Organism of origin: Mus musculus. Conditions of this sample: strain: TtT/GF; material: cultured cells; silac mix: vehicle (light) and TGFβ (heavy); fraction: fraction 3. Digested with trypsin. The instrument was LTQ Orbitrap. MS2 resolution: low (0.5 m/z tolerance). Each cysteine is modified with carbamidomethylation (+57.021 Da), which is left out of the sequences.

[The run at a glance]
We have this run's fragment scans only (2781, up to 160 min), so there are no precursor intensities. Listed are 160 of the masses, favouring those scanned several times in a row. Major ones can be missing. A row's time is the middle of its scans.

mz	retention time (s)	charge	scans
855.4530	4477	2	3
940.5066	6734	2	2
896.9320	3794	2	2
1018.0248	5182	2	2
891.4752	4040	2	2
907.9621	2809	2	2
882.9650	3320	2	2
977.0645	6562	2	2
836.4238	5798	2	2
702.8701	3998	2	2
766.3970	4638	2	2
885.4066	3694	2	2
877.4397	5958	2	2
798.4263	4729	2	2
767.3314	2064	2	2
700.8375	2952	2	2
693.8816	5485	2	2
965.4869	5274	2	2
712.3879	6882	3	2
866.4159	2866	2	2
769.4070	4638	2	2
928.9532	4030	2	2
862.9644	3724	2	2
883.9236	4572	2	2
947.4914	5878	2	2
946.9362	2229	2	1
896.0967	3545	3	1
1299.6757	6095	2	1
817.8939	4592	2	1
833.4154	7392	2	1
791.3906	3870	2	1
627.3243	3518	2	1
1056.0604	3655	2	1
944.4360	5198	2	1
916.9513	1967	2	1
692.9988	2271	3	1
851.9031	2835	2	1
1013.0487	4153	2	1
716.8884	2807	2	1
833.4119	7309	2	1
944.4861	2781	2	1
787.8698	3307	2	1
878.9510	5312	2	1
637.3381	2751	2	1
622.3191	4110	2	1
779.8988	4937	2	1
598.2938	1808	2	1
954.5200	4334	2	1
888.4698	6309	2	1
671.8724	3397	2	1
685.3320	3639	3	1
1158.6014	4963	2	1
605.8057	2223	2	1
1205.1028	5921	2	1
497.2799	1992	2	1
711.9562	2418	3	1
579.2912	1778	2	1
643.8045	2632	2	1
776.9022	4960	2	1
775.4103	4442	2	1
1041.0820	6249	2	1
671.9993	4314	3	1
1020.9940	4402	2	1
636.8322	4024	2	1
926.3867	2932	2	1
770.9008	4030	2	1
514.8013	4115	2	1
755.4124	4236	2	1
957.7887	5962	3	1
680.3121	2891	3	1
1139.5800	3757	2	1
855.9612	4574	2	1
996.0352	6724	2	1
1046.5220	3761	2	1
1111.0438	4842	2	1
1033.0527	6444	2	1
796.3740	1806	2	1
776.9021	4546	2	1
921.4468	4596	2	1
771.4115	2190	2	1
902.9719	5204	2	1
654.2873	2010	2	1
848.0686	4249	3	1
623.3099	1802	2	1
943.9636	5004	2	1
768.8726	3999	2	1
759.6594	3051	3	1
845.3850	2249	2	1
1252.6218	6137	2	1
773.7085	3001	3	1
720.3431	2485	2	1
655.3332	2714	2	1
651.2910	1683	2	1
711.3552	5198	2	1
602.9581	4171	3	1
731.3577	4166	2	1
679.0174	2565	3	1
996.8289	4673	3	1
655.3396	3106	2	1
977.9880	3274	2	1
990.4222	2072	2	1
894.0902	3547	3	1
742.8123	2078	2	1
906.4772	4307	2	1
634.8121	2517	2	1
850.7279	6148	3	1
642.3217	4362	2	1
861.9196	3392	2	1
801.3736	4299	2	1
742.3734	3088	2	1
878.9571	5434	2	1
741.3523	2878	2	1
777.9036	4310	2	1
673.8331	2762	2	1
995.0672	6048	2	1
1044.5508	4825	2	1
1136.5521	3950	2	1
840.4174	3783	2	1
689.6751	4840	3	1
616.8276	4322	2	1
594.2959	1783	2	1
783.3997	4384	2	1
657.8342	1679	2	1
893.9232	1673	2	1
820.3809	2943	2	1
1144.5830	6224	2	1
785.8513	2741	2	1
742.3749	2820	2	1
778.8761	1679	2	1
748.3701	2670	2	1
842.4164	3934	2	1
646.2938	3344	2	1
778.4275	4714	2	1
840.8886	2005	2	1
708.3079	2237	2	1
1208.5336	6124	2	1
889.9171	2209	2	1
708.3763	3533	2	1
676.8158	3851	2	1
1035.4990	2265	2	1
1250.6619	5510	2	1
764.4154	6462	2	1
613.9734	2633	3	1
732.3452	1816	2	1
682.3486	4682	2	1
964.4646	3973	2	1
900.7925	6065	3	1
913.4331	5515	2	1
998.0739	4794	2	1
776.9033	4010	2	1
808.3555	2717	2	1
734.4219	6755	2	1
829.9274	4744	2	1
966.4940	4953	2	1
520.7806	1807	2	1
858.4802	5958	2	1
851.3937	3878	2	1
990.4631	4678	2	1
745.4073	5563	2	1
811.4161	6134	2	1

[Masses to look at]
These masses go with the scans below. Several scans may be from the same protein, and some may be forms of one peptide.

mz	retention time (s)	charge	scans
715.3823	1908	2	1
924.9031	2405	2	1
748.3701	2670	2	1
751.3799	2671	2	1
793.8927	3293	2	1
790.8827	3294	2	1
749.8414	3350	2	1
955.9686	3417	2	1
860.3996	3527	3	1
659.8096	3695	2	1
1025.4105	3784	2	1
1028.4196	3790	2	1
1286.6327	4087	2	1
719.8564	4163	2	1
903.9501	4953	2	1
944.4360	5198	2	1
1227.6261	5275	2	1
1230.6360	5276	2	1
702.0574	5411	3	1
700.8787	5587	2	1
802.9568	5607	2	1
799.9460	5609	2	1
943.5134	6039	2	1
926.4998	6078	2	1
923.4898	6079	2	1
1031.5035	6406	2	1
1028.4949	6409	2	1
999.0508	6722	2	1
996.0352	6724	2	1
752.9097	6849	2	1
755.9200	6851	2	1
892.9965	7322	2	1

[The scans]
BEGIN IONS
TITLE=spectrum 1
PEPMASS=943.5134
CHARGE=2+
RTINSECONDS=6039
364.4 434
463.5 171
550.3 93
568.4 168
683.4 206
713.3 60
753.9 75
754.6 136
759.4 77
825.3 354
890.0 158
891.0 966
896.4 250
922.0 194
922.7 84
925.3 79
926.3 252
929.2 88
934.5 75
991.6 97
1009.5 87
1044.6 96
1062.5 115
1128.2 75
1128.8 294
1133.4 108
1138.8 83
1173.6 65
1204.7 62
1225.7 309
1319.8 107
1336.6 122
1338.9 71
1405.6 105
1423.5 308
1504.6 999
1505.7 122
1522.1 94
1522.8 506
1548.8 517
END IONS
Call: IVLFDTLLEEYSVPNK[+6.0201]
Chance of being right: 80%
Annotated peaks: 364.4: y3, 463.5: y4, 550.3: y5, 713.3: y6, 1044.6: b9, 1173.6: b10, 1336.6: b11, 1423.5: b12, 1522.8: b13, 825.3: y7-NH3, 1405.6: b12-H2O, 934.5: prec-H2O²⁺

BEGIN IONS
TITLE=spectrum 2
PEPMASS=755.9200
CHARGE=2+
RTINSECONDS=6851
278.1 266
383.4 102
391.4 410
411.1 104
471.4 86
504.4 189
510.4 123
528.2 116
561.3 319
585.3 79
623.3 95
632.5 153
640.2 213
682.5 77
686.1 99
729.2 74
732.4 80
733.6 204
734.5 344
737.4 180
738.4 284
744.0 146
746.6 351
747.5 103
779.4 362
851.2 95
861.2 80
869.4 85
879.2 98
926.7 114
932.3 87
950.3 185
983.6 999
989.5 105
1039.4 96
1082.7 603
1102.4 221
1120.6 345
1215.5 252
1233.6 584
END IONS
Call: EEGIVGFFAGLIPR[+6.0201]
Chance of being right: 99%
Annotated peaks: 278.1: y2, 391.4: y3, 504.4: y4, 561.3: y5, 632.5: y6, 779.4: y7, 926.7: y8, 983.6: y9, 1082.7: y10, 528.2: b5, 585.3: b6, 732.4: b7, 879.2: b8, 950.3: b9, 1120.6: b11, 1233.6: b12, 682.5: y13-H2O²⁺, 411.1: b4-H2O, 510.4: b5-H2O, 932.3: b9-H2O, 989.5: b10-H2O, 746.6: prec-H2O²⁺

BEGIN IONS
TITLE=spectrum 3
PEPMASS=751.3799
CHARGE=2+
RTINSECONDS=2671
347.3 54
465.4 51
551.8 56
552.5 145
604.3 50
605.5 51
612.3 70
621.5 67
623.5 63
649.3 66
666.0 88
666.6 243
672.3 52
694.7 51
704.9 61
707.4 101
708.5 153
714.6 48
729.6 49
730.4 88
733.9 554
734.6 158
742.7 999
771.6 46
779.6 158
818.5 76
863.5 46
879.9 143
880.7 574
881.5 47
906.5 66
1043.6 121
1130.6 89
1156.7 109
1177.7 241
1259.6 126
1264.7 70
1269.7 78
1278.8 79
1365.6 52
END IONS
Call: IEESYTLNSNLGR[+6.0201]
Chance of being right: 99%
Annotated peaks: 465.4: y4, 552.5: y5, 666.6: y6, 779.6: y7, 880.7: y8, 1043.6: y9, 1130.6: y10, 1259.6: y11, 1264.7: b11, 649.3: y6-NH3, 863.5: y8-NH3, 621.5: y11-H2O²⁺, 604.3: b5-H2O, 818.5: b7-H2O, 742.7: prec-H2O²⁺, 881.5: y8+i

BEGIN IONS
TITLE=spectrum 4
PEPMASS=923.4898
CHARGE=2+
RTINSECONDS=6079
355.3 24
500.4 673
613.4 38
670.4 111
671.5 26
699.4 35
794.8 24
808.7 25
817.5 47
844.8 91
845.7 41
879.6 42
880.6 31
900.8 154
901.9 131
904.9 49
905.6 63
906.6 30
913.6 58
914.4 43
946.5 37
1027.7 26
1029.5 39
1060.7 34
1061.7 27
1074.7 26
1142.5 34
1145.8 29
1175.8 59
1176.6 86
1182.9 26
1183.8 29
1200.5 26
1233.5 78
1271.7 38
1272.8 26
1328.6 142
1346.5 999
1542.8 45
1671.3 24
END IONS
Call: MALELLTQEFGIPVER
Chance of being right: 99%
Annotated peaks: 500.4: y4, 613.4: y5, 670.4: y6, 817.5: y7, 946.5: y8, 1074.7: y9, 1175.8: y10, 900.8: b8, 1029.5: b9, 1176.6: b10, 1233.5: b11, 1346.5: b12, 1542.8: b14, 1271.7: y11-NH3, 1328.6: b12-H2O, 1272.8: y11-NH3+i

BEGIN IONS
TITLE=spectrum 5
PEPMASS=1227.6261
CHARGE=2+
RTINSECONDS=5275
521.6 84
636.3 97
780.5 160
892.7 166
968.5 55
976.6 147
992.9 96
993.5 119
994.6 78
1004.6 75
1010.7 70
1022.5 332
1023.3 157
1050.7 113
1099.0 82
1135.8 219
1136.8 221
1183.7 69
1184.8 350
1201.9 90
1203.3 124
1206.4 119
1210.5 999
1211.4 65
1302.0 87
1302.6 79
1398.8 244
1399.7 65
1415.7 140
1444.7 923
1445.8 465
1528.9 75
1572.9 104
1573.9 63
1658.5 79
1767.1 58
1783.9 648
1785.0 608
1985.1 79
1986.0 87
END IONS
Call: QLIDSNPNQPLVILEMESGASAK
Chance of being right: 90%
Annotated peaks: 780.5: y8, 1022.5: y10, 1135.8: y11, 1444.7: y14, 1572.9: y15, 1783.9: y17, 892.7: y17²⁺, 1985.1: y19, 1050.7: y20²⁺, 1010.7: b9, 1004.6: y10-H2O, 1767.1: y17-NH3, 993.5: b9-NH3, 1302.6: b12-NH3, 1415.7: b13-NH3, 1528.9: b14-NH3, 994.6: b9-NH3+i, 1023.3: y10+i, 1445.8: y14+i, 1573.9: y15+i, 1785.0: y17+i, 1986.0: y19+i

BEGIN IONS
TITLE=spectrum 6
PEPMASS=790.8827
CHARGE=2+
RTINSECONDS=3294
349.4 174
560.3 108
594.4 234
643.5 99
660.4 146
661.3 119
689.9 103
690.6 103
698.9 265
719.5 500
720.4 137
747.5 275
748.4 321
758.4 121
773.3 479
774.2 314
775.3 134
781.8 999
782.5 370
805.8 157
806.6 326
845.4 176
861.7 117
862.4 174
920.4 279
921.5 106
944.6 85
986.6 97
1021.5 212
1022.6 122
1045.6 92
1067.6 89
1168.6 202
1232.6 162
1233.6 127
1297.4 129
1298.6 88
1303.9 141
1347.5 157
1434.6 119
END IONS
Call: ALVEFTNSPDCLSK
Chance of being right: 99%
Annotated peaks: 719.5: y6, 806.6: y7, 920.4: y8, 1021.5: y9, 1168.6: y10, 1297.4: y11, 698.9: y12²⁺, 560.3: b5, 862.4: b8, 1347.5: b12, 1434.6: b13, 643.5: b6-H2O, 758.4: b7-NH3, 845.4: b8-NH3, 781.8: prec-H2O²⁺, 720.4: y6+i, 921.5: y8+i, 1022.6: y9+i

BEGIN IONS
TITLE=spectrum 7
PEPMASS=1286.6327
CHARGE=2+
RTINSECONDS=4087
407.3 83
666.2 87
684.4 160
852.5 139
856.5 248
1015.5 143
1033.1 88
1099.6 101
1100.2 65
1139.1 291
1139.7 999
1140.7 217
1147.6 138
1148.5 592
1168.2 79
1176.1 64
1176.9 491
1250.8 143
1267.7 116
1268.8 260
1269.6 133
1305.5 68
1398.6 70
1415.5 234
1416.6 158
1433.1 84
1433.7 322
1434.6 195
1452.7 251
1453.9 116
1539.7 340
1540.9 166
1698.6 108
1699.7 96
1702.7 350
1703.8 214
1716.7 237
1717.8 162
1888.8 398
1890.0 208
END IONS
Call: YGGPPPDSVYSGQQPSVGTEIFVGK[+6.0201]
Chance of being right: 90%
Annotated peaks: 856.5: y8, 1139.7: y11, 1267.7: y12, 1452.7: y14, 1539.7: y15, 1702.7: y16, 1888.8: y18, 1099.6: y21²⁺, 1148.5: y22²⁺, 1176.9: y23²⁺, 684.4: b7, 1305.5: b13, 1433.7: b14, 1716.7: b17, 1250.8: y12-NH3, 1139.1: y22-H2O²⁺, 666.2: b7-H2O, 1015.5: b10-H2O, 1415.5: b14-H2O, 1698.6: b17-H2O, 1140.7: y11+i, 1434.6: b14+i, 1453.9: y14+i, 1703.8: y16+i, 1717.8: b17+i, 1890.0: y18+i

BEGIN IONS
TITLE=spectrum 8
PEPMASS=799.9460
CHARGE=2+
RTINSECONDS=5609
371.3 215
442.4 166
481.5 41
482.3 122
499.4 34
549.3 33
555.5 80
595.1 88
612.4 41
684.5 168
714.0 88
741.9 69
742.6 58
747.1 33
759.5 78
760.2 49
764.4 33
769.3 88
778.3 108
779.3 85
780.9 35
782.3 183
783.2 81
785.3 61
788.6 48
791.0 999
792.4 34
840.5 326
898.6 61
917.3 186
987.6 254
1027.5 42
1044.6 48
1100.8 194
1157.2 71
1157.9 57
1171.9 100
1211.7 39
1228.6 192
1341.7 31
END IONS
Call: QEGLALFGVELAPVR
Chance of being right: 99%
Annotated peaks: 371.3: y3, 442.4: y4, 555.5: y5, 684.5: y6, 840.5: y8, 987.6: y9, 1100.8: y10, 1171.9: y11, 1341.7: y13, 499.4: b5, 612.4: b6, 759.5: b7, 1044.6: b10, 1157.9: b11, 1228.6: b12, 482.3: b5-NH3, 595.1: b6-NH3, 742.6: b7-NH3, 898.6: b9-NH3, 1027.5: b10-NH3, 1211.7: b12-NH3, 788.6: a8, 791.0: prec-H2O²⁺

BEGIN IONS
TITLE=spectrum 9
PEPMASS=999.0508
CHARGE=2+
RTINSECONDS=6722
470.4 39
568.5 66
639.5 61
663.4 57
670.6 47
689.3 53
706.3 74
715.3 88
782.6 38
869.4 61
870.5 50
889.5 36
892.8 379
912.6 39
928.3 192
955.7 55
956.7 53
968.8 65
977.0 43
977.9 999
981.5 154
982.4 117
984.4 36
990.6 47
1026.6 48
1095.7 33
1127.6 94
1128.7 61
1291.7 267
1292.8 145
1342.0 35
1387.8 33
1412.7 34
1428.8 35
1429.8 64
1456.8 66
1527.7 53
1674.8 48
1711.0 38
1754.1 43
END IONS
Call: AIENIDTLTNLESLFLGK[+6.0201]
Chance of being right: 85%
Annotated peaks: 470.4: y4, 670.6: y6, 912.6: y8, 1026.6: y9, 1127.6: y10, 1456.8: y13, 1527.7: b14, 1674.8: b15, 1128.7: y10+i

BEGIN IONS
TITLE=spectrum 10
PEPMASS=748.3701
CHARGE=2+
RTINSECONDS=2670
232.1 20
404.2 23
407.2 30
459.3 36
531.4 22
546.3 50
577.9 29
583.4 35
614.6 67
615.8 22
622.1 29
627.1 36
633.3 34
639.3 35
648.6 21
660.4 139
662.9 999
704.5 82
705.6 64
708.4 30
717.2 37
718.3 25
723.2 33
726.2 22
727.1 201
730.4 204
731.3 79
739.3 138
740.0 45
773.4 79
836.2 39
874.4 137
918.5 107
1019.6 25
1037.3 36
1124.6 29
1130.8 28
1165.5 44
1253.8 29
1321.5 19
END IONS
Relative to scan 3, the neutral mass is about 6.02 Da lighter. Moved by the same mass: scan 3's y5 to 546.3, y6 to 660.4, y7 to 773.4, y8 to 874.4, y10 to 1124.6.
Call: IEESYTLNSNLGR
Chance of being right: 99%
Annotated peaks: 232.1: y2, 546.3: y5, 660.4: y6, 773.4: y7, 874.4: y8, 1124.6: y10, 622.1: b5, 723.2: b6, 836.2: b7, 1321.5: b12, 739.3: prec-H2O²⁺

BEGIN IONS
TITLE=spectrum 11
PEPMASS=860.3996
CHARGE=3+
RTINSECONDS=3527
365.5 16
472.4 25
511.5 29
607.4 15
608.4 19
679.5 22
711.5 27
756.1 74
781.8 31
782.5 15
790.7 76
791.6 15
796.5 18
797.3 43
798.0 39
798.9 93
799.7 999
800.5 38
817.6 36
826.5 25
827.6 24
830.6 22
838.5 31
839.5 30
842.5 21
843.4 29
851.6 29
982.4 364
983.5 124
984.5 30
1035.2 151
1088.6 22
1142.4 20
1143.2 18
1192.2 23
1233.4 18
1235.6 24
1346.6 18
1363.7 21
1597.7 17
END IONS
Call: VPVSQPGMADPHQFFDDTSSAPSR[+6.0201]
Chance of being right: 99%
Annotated peaks: 711.5: y7, 826.5: y8, 1088.6: y10, 1235.6: y11, 1363.7: y12, 1597.7: y14, 799.7: y14²⁺, 1035.2: y19²⁺, 1192.2: y22²⁺, 511.5: b5, 608.4: b6, 796.5: b8, 982.4: b10, 983.5: b10+i

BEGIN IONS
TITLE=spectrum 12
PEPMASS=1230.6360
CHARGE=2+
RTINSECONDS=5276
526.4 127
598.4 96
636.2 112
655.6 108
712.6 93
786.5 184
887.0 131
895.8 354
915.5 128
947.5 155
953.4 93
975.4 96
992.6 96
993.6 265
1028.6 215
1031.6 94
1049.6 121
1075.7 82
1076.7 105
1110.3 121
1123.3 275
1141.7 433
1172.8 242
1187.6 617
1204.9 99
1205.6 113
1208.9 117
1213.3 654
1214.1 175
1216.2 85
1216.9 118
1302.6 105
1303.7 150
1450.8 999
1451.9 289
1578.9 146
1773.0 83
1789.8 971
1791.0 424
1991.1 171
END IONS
Relative to scan 5, the neutral mass is about 6.02 Da heavier. Moved by the same mass: scan 5's y8 to 786.5, y10 to 1028.6, y11 to 1141.7, y14 to 1450.8, y15 to 1578.9.
Call: QLIDSNPNQPLVILEMESGASAK[+6.0201]
Chance of being right: 99%
Annotated peaks: 526.4: y6, 655.6: y7, 786.5: y8, 915.5: y9, 1028.6: y10, 1141.7: y11, 1450.8: y14, 1578.9: y15, 1789.8: y17, 895.8: y17²⁺, 1991.1: y19, 1110.3: y21²⁺, 1773.0: y17-NH3, 992.6: b9-H2O, 993.6: b9-NH3, 1302.6: b12-NH3, 1451.9: y14+i, 1791.0: y17+i

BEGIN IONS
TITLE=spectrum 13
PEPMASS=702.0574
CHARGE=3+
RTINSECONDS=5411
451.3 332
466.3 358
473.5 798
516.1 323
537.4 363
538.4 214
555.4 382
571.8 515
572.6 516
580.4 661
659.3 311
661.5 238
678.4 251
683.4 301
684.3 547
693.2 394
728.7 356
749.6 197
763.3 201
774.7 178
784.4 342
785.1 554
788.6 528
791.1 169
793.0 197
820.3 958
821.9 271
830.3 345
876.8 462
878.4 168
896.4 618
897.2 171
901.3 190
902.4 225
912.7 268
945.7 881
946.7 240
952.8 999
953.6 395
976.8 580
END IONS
Call: HPDEPVLLEEPVVLALAEK[+6.0201]
Chance of being right: 99%
Annotated peaks: 466.3: y4, 537.4: y5, 749.6: y7, 945.7: y9, 473.5: y9²⁺, 659.3: y12²⁺, 878.4: y16²⁺, 788.6: b7, 901.3: b8, 516.1: b9²⁺, 580.4: b10²⁺, 678.4: b12²⁺, 784.4: b14²⁺, 820.3: b15²⁺, 876.8: b16²⁺, 976.8: b18²⁺, 946.7: y9+i

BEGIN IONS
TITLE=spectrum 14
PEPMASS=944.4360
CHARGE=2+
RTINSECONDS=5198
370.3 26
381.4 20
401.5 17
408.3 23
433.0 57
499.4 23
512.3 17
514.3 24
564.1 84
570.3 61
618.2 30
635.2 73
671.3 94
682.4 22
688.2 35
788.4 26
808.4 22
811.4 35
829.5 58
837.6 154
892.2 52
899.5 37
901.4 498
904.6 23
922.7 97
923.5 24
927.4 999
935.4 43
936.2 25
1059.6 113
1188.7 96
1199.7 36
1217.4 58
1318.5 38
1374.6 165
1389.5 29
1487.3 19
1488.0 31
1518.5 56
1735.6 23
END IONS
Call: TLWLWECDITAEGCK[+6.0201]
Chance of being right: 99%
Annotated peaks: 370.3: y3, 499.4: y4, 570.3: y5, 671.3: y6, 899.5: y8, 1059.6: y9, 1188.7: y10, 1374.6: y11, 688.2: y11²⁺, 837.6: y13²⁺, 514.3: b4, 829.5: b6, 1217.4: b9, 1318.5: b10, 1389.5: b11, 1518.5: b12, 1735.6: b14, 682.4: b5-H2O, 811.4: b6-H2O, 1199.7: b9-H2O, 935.4: prec-H2O²⁺

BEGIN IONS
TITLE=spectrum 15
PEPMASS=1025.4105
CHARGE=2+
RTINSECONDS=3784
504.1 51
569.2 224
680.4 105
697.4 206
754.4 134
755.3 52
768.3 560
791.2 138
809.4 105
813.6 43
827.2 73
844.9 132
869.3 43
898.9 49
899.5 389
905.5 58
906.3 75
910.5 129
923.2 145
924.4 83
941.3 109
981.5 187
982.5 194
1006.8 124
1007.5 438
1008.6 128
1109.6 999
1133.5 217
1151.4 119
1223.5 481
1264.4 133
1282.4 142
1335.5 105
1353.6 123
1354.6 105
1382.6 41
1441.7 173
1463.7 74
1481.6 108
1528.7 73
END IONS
Call: ETMCSSMNPIMAQCFDK
Chance of being right: 99%
Annotated peaks: 569.2: y4, 697.4: y5, 768.3: y6, 899.5: y7, 1109.6: y9, 1223.5: y10, 1441.7: y12, 1528.7: y13, 844.9: y14²⁺, 910.5: y15²⁺, 827.2: b7, 941.3: b8, 1151.4: b10, 1282.4: b11, 1353.6: b12, 1481.6: b13, 504.1: b4-H2O, 809.4: b7-H2O, 923.2: b8-H2O, 1133.5: b10-H2O, 1264.4: b11-H2O, 1335.5: b12-H2O, 1463.7: b13-H2O, 924.4: b8-H2O+i

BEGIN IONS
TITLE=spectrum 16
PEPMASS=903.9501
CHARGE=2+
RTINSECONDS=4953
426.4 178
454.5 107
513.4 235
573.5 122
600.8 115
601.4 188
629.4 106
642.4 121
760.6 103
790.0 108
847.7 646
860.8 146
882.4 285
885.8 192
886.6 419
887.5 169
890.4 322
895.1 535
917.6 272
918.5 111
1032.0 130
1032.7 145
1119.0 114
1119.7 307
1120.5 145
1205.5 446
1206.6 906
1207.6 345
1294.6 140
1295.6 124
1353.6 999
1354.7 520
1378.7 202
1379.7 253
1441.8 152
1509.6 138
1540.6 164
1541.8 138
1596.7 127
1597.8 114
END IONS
Call: LPSGVFSSDFQEFVNK[+6.0201]
Chance of being right: 99%
Annotated peaks: 513.4: y4, 642.4: y5, 917.6: y7, 1032.7: y8, 1119.7: y9, 1206.6: y10, 1353.6: y11, 1509.6: y13, 1596.7: y14, 847.7: y15²⁺, 454.5: b5, 601.4: b6, 890.4: b9, 1294.6: b12, 1441.8: b13, 1540.6: b14, 790.0: y14-H2O²⁺, 426.4: a5, 573.5: a6, 895.1: prec-H2O²⁺, 918.5: y7+i, 1120.5: y9+i, 1207.6: y10+i, 1295.6: b12+i, 1354.7: y11+i, 1541.8: b14+i, 1597.8: y14+i

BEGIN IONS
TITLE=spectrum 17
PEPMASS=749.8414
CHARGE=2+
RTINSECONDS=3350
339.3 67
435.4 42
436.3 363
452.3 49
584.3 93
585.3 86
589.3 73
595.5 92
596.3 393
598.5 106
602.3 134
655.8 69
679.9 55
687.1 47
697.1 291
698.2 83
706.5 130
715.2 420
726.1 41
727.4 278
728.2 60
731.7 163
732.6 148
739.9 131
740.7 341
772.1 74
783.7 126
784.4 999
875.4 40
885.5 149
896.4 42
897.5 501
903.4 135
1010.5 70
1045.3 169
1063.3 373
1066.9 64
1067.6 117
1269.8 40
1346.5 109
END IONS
Call: GMDQGLLGMCPGEK[+6.0201]
Chance of being right: 99%
Annotated peaks: 339.3: y3, 436.3: y4, 596.3: y5, 727.4: y6, 784.4: y7, 897.5: y8, 1010.5: y9, 1067.6: y10, 598.5: y11²⁺, 655.8: y12²⁺, 602.3: b6, 715.2: b7, 903.4: b9, 1063.3: b10, 1346.5: b13, 589.3: y11-H2O²⁺, 584.3: b6-H2O, 885.5: b9-H2O, 1045.3: b10-H2O, 875.4: a9, 740.7: prec-H2O²⁺, 728.2: y6+i

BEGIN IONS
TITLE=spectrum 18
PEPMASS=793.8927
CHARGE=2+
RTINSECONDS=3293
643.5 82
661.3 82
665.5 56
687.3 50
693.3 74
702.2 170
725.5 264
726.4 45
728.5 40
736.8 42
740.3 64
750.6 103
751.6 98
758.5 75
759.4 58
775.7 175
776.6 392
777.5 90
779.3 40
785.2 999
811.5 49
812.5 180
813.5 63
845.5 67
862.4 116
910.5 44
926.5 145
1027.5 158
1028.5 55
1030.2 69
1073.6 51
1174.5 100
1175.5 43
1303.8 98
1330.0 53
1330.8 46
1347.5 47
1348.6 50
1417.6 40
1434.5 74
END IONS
Compared with scan 6, the neutral mass is about 6.02 Da heavier. Recurring here: scan 6's b8, b12 and b13. Moved by the same mass: scan 6's y6 to 725.5, y7 to 812.5, y8 to 926.5, y9 to 1027.5, y10 to 1174.5.
Call: ALVEFTNSPDCLSK[+6.0201]
Chance of being right: 99%
Annotated peaks: 725.5: y6, 812.5: y7, 926.5: y8, 1027.5: y9, 1174.5: y10, 1303.8: y11, 702.2: y12²⁺, 661.3: b6, 862.4: b8, 1347.5: b12, 1434.5: b13, 845.5: b8-NH3, 1417.6: b13-NH3, 643.5: b6-H2O or y11-H2O²⁺, 785.2: prec-H2O²⁺, 726.4: y6+i, 813.5: y7+i, 1028.5: y9+i, 1175.5: y10+i

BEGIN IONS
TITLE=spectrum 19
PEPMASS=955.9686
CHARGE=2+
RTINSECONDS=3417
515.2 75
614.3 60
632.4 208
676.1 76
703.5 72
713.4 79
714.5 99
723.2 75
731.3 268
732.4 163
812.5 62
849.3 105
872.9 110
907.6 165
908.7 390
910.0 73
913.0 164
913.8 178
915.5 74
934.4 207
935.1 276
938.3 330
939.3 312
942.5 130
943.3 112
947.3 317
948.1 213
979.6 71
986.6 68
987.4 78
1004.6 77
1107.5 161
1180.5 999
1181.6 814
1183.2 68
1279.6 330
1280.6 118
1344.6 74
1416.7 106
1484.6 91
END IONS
Call: AAVDAGFVPNDMQVGQTGK[+6.0201]
Chance of being right: 90%
Annotated peaks: 1180.5: y11, 1279.6: y12, 632.4: b7, 731.3: b8, 942.5: b10, 614.3: b7-H2O, 713.4: b8-H2O, 703.5: a8, 947.3: prec-H2O²⁺, 732.4: b8+i, 1181.6: y11+i, 1280.6: y12+i

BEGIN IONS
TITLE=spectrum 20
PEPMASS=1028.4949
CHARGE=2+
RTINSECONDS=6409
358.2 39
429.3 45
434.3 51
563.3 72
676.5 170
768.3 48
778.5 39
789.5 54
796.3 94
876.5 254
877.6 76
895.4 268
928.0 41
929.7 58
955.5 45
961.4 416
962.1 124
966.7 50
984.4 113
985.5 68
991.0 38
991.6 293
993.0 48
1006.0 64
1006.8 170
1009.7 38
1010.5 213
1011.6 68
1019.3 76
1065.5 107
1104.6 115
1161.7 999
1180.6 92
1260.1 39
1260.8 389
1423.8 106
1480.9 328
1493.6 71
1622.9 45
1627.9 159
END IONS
Call: APMEFGYVGIDSILEQMR
Chance of being right: 99%
Annotated peaks: 434.3: y3, 563.3: y4, 676.5: y5, 789.5: y6, 876.5: y7, 991.6: y8, 1104.6: y9, 1161.7: y10, 1260.8: y11, 1423.8: y12, 1480.9: y13, 1627.9: y14, 993.0: y17²⁺, 429.3: b4, 796.3: b7, 895.4: b8, 1065.5: b10, 1180.6: b11, 1622.9: b15, 778.5: b7-H2O, 768.3: a7

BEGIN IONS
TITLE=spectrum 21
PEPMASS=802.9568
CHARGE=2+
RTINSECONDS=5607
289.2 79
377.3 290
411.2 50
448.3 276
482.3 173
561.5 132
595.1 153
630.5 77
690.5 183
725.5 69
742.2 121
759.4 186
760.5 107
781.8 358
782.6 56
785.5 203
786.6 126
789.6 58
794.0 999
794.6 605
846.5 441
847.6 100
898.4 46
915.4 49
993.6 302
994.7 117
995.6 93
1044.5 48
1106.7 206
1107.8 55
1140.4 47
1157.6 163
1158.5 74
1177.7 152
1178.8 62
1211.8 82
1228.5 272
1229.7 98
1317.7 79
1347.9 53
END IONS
Compared with scan 8, the neutral mass is about 6.02 Da heavier. Recurring here: that scan's b7, b10 and b11. Moved by the same mass: scan 8's y3 to 377.3, y4 to 448.3, y5 to 561.5, y6 to 690.5, y8 to 846.5.
Call: QEGLALFGVELAPVR[+6.0201]
Chance of being right: 99%
Annotated peaks: 377.3: y3, 448.3: y4, 561.5: y5, 690.5: y6, 789.6: y7, 846.5: y8, 993.6: y9, 1106.7: y10, 1177.7: y11, 1347.9: y13, 759.4: b7, 915.4: b9, 1044.5: b10, 1157.6: b11, 411.2: b4-NH3, 482.3: b5-NH3, 898.4: b9-NH3, 794.0: prec-H2O²⁺, 760.5: b7+i, 847.6: y8+i, 994.7: y9+i, 1107.8: y10+i, 1158.5: b11+i, 1178.8: y11+i

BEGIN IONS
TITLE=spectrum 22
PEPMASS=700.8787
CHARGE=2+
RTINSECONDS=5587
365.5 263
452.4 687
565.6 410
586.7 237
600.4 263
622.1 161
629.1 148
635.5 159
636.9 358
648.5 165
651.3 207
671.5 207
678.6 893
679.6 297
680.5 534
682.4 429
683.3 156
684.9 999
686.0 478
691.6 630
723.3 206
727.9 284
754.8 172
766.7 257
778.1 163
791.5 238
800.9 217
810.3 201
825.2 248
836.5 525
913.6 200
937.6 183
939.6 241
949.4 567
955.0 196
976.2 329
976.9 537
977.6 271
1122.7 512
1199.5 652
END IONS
Call: MFSDEILLSLAR[+6.0201]
Chance of being right: 99%
Annotated peaks: 365.5: y3, 452.4: y4, 565.6: y5, 678.6: y6, 791.5: y7, 1122.7: y10, 635.5: y11²⁺, 723.3: b6, 836.5: b7, 949.4: b8, 691.6: prec-H2O²⁺, 679.6: y6+i

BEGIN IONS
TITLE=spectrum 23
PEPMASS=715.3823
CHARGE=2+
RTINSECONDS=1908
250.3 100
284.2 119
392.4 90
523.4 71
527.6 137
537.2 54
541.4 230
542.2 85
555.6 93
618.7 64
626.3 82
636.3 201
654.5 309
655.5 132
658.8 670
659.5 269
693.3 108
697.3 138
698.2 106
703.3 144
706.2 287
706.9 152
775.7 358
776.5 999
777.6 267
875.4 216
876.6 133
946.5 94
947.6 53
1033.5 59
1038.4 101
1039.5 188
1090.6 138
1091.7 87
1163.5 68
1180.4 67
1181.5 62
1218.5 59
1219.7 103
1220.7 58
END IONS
Call: IPEGSAVPATDAAPK[+6.0201]
Chance of being right: 99%
Annotated peaks: 250.3: y2, 392.4: y4, 776.5: y8, 875.4: y9, 946.5: y10, 1033.5: y11, 1090.6: y12, 1219.7: y13, 658.8: y14²⁺, 654.5: b7, 1038.4: b11, 1180.4: b13, 537.2: b6-H2O, 636.3: b7-H2O, 1163.5: b13-NH3, 626.3: a7, 706.2: prec-H2O²⁺, 655.5: b7+i, 777.6: y8+i, 876.6: y9+i, 947.6: y10+i, 1091.7: y12+i, 1181.5: b13+i, 1220.7: y13+i

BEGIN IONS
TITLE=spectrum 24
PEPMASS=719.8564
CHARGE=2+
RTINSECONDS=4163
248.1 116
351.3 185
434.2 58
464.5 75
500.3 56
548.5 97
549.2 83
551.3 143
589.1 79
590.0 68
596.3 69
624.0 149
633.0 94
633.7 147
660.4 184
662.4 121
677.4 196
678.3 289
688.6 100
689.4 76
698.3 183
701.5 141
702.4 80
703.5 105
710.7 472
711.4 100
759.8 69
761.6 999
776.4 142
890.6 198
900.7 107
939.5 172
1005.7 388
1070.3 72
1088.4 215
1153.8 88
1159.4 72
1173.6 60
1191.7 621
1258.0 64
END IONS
Call: SCWDEPLSIAVR[+6.0201]
Chance of being right: 99%
Annotated peaks: 351.3: y3, 464.5: y4, 551.3: y5, 761.6: y7, 890.6: y8, 1005.7: y9, 1191.7: y10, 596.3: y10²⁺, 248.1: b2, 434.2: b3, 549.2: b4, 678.3: b5, 1088.4: b9, 1159.4: b10, 1173.6: y10-H2O, 710.7: prec-H2O²⁺

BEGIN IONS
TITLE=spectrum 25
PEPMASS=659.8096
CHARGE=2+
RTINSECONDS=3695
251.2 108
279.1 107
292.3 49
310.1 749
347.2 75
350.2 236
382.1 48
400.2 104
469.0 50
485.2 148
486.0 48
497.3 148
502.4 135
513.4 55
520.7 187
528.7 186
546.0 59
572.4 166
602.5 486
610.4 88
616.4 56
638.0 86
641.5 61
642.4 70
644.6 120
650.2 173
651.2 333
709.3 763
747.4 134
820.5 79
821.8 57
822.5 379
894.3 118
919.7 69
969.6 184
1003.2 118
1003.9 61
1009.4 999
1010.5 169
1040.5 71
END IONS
Call: DYAFIHFDER[+6.0201]
Chance of being right: 99%
Annotated peaks: 310.1: y2, 572.4: y4, 709.3: y5, 822.5: y6, 969.6: y7, 485.2: y7²⁺, 1040.5: y8, 520.7: y8²⁺, 602.5: y9²⁺, 279.1: b2, 350.2: b3, 497.3: b4, 610.4: b5, 747.4: b6, 894.3: b7, 1009.4: b8, 292.3: y2-H2O, 251.2: a2, 651.2: prec-H2O²⁺, 1010.5: b8+i

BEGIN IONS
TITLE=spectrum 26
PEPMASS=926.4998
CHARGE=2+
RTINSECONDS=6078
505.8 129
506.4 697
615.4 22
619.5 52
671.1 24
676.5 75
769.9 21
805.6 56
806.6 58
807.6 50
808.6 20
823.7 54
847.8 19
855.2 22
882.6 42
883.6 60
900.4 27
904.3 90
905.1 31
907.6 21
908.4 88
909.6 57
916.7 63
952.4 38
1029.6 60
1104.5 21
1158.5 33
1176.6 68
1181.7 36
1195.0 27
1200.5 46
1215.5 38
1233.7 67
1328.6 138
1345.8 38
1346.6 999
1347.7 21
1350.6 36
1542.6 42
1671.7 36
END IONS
Against scan 4, this peptide measures about 6.02 Da heavier. The peaks in common include scan 4's b8, b9, b10, b11 and b12. Shifted by that mass: scan 4's y4 to 506.4, y5 to 619.5, y6 to 676.5, y7 to 823.7, y8 to 952.4.
Call: MALELLTQEFGIPVER[+6.0201]
Chance of being right: 99%
Annotated peaks: 506.4: y4, 619.5: y5, 676.5: y6, 823.7: y7, 952.4: y8, 1181.7: y10, 900.4: b8, 1029.6: b9, 1176.6: b10, 1233.7: b11, 1346.6: b12, 805.6: y7-H2O, 806.6: y7-NH3, 882.6: b8-H2O, 883.6: b8-NH3, 1158.5: b10-H2O, 1328.6: b12-H2O, 1347.7: b12+i

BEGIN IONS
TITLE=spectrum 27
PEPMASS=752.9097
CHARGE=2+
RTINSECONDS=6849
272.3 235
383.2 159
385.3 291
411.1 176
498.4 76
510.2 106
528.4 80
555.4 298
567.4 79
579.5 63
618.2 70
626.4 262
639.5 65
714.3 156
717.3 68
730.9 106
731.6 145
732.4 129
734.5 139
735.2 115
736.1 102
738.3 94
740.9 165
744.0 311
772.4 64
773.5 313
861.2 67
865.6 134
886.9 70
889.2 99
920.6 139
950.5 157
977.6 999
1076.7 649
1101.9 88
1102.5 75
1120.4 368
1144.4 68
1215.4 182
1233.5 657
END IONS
Relative to scan 2, the neutral mass is about 6.02 Da lighter. Shared peaks include that scan's b5, b9 and b11. Shifted by that mass: scan 2's y2 to 272.3, y3 to 385.3, y4 to 498.4, y5 to 555.4, y6 to 626.4.
Call: EEGIVGFFAGLIPR
Chance of being right: 99%
Annotated peaks: 272.3: y2, 385.3: y3, 498.4: y4, 555.4: y5, 626.4: y6, 773.5: y7, 920.6: y8, 977.6: y9, 1076.7: y10, 528.4: b5, 950.5: b9, 1120.4: b11, 411.1: b4-H2O, 510.2: b5-H2O, 567.4: b6-H2O, 714.3: b7-H2O, 1102.5: b11-H2O, 744.0: prec-H2O²⁺

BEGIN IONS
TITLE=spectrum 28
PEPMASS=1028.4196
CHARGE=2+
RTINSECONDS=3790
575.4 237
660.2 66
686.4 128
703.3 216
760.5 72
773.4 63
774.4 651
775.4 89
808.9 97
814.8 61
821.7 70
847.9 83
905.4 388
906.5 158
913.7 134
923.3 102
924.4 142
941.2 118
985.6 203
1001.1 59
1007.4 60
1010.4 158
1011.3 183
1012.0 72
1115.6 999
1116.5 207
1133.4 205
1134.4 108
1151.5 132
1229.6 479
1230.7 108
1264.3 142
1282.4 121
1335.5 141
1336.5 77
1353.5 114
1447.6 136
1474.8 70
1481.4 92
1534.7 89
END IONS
Compared with scan 15, this peptide measures about 6.02 Da heavier. The peaks in common include scan 15's b8, b10, b11 and b12. Moved by the same mass: scan 15's y4 to 575.4, y5 to 703.3, y6 to 774.4, y7 to 905.4, y9 to 1115.6.
Call: ETMCSSMNPIMAQCFDK[+6.0201]
Chance of being right: 99%
Annotated peaks: 575.4: y4, 703.3: y5, 774.4: y6, 905.4: y7, 1115.6: y9, 1229.6: y10, 1447.6: y12, 1534.7: y13, 847.9: y14²⁺, 913.7: y15²⁺, 941.2: b8, 1151.5: b10, 1282.4: b11, 1353.5: b12, 686.4: y5-NH3, 923.3: b8-H2O, 1133.4: b10-H2O, 1335.5: b12-H2O, 1010.4: a9, 775.4: y6+i, 906.5: y7+i, 1116.5: y9+i, 1230.7: y10+i

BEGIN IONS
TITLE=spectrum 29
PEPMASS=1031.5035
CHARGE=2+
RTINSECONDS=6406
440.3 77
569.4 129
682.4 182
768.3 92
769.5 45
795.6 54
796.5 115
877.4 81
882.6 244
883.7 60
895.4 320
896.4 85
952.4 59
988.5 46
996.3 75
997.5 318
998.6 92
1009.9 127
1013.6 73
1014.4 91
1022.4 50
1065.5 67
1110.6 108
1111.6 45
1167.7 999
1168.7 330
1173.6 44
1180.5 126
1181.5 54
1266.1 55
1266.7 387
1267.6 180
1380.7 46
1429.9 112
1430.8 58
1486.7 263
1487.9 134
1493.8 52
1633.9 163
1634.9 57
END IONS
Against scan 20, this peptide measures about 6.02 Da heavier. Recurring here: that scan's b7, b8, b10 and b11. Shifted by that mass: scan 20's y3 to 440.3, y4 to 569.4, y5 to 682.4, y6 to 795.6, y7 to 882.6.
Call: APMEFGYVGIDSILEQMR[+6.0201]
Chance of being right: 99%
Annotated peaks: 440.3: y3, 569.4: y4, 682.4: y5, 795.6: y6, 882.6: y7, 997.5: y8, 1110.6: y9, 1167.7: y10, 1266.7: y11, 1429.9: y12, 1486.7: y13, 1633.9: y14, 996.3: y17²⁺, 796.5: b7, 895.4: b8, 952.4: b9, 1065.5: b10, 1180.5: b11, 1380.7: b13, 1493.8: b14, 877.4: b8-H2O, 768.3: a7, 883.7: y7+i, 896.4: b8+i, 998.6: y8+i, 1111.6: y9+i, 1168.7: y10+i, 1181.5: b11+i, 1430.8: y12+i, 1487.9: y13+i, 1634.9: y14+i

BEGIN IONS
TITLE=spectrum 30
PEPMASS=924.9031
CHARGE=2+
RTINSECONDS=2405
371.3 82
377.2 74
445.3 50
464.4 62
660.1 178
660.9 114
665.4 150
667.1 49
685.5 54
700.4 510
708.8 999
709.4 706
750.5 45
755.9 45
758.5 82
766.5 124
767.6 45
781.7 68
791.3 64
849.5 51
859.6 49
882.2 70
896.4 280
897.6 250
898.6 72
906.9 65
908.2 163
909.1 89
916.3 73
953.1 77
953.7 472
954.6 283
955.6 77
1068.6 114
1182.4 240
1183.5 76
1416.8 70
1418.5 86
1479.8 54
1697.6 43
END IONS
Call: MWDPHNDPNAQGDAFK[+6.0201]
Chance of being right: 99%
Annotated peaks: 371.3: y3, 953.7: y9, 1068.6: y10, 1182.4: y11, 660.1: y12²⁺, 1416.8: y13, 708.8: y13²⁺, 859.6: y15²⁺, 667.1: b5, 896.4: b7, 766.5: y14²⁺ or b14-H2O²⁺, 954.6: y9+i, 1183.5: y11+i

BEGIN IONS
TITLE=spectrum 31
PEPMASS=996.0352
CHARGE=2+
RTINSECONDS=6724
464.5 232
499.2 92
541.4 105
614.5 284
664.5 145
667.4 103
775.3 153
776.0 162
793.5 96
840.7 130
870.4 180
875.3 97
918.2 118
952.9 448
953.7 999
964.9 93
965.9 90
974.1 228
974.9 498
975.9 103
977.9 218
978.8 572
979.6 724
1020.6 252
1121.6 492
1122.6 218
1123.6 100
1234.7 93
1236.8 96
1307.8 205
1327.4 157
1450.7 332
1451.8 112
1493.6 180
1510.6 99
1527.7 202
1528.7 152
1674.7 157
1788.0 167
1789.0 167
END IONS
Against scan 9, the neutral mass is about 6.03 Da lighter. The peaks in common include that scan's b14 and b15. Moved by the same mass: scan 9's y6 to 664.5, y9 to 1020.6, y10 to 1121.6, y13 to 1450.7.
Call: AIENIDTLTNLESLFLGK
Chance of being right: 99%
Annotated peaks: 664.5: y6, 793.5: y7, 1020.6: y9, 1121.6: y10, 1234.7: y11, 1450.7: y13, 541.4: b5, 870.4: b8, 1527.7: b14, 1674.7: b15, 1788.0: b16, 775.3: y7-H2O, 1122.6: y10+i, 1451.8: y13+i, 1528.7: b14+i

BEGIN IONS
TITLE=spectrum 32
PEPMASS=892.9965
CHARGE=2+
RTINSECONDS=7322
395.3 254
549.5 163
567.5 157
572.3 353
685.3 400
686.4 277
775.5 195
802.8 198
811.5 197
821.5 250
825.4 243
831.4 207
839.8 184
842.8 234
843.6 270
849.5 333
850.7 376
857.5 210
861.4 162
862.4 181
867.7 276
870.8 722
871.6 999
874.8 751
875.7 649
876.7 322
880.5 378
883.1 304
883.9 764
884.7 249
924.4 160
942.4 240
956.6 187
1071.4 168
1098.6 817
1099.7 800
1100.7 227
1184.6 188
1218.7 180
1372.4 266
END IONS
Call: TVMDLAVVLFETATLR[+6.0201]
Chance of being right: 35%
Annotated peaks: 395.3: y3, 567.5: y5, 843.6: y7, 956.6: y8, 842.8: y15²⁺, 942.4: b9, 1218.7: b11, 549.5: y5-H2O, 825.4: y7-H2O, 811.5: b8-H2O, 924.4: b9-H2O, 883.9: prec-H2O²⁺

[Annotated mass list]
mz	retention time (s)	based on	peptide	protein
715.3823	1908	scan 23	IPEGSAVPATDAAPK[+6.0201]	Septin9
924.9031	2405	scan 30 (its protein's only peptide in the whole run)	MWDPHNDPNAQGDAFK[+6.0201]	Snrnp70 (rests on one peptide)
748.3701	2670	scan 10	IEESYTLNSNLGR	Serpinb1a
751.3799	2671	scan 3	IEESYTLNSNLGR[+6.0201]	Serpinb1a
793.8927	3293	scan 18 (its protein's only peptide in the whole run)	ALVEFTNSPDCLSK[+6.0201]	Xpo7 (rests on one peptide)
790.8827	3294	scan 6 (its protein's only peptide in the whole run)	ALVEFTNSPDCLSK	Xpo7 (rests on one peptide)
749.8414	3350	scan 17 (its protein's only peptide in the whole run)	GMDQGLLGMCPGEK[+6.0201]	Fkbp10 (rests on one peptide)
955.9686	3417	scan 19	AAVDAGFVPNDMQVGQTGK[+6.0201]	Etfa
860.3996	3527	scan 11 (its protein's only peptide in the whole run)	VPVSQPGMADPHQFFDDTSSAPSR[+6.0201]	Yif1b (rests on one peptide)
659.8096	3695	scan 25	DYAFIHFDER[+6.0201]	Syncrip
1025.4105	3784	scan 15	ETMCSSMNPIMAQCFDK	Myo1c
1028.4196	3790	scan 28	ETMCSSMNPIMAQCFDK[+6.0201]	Myo1c
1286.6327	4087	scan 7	YGGPPPDSVYSGQQPSVGTEIFVGK[+6.0201]	Syncrip
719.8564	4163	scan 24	SCWDEPLSIAVR[+6.0201]	Acot1 (or a close relative)
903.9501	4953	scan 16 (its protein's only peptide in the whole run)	LPSGVFSSDFQEFVNK[+6.0201]	Map2k2 (rests on one peptide)
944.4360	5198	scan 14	TLWLWECDITAEGCK[+6.0201]	Rnh1
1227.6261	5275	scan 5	QLIDSNPNQPLVILEMESGASAK	Aars1
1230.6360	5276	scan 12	QLIDSNPNQPLVILEMESGASAK[+6.0201]	Aars1
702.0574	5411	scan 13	HPDEPVLLEEPVVLALAEK[+6.0201]	Akr1a1
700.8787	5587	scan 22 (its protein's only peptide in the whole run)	MFSDEILLSLAR[+6.0201]	Poglut3 (rests on one peptide)
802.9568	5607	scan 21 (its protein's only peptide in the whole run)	QEGLALFGVELAPVR[+6.0201]	Pbxip1 (rests on one peptide)
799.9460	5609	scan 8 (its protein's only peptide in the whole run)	QEGLALFGVELAPVR	Pbxip1 (rests on one peptide)
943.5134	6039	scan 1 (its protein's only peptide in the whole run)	IVLFDTLLEEYSVPNK[+6.0201] (uncertain)	Zmpste24, if the peptide is right (rests on one peptide)
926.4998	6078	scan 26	MALELLTQEFGIPVER[+6.0201]	Aars1
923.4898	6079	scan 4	MALELLTQEFGIPVER	Aars1
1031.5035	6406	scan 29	APMEFGYVGIDSILEQMR[+6.0201]	Septin9
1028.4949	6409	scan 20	APMEFGYVGIDSILEQMR	Septin9
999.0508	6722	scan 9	AIENIDTLTNLESLFLGK[+6.0201]	Ppp1r7
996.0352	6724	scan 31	AIENIDTLTNLESLFLGK	Ppp1r7
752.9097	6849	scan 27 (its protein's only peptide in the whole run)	EEGIVGFFAGLIPR	Mtch2 (rests on one peptide)
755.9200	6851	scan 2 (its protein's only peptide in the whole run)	EEGIVGFFAGLIPR[+6.0201]	Mtch2 (rests on one peptide)
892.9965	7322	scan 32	TVMDLAVVLFETATLR[+6.0201] (only a guess)	Hsp90b1, if the peptide is right

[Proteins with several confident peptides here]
- Scans 4, 5, 12 and 26: 2 peptides of Alanine--tRNA ligase, cytoplasmic (Aars1, Q8BGQ7). These scans cover residues 117-132 and 847-869 of its 968 residues.
- Scans 7 and 25: 2 peptides of Heterogeneous nuclear ribonucleoprotein Q (Syncrip, Q7TMK9). These scans cover residues 144-168 and 372-381 of its 623 residues.
- Scans 20, 23 and 29: 2 peptides of Septin-9 (Septin9, Q80UG5). These scans cover residues 173-187 and 270-287 of its 583 residues.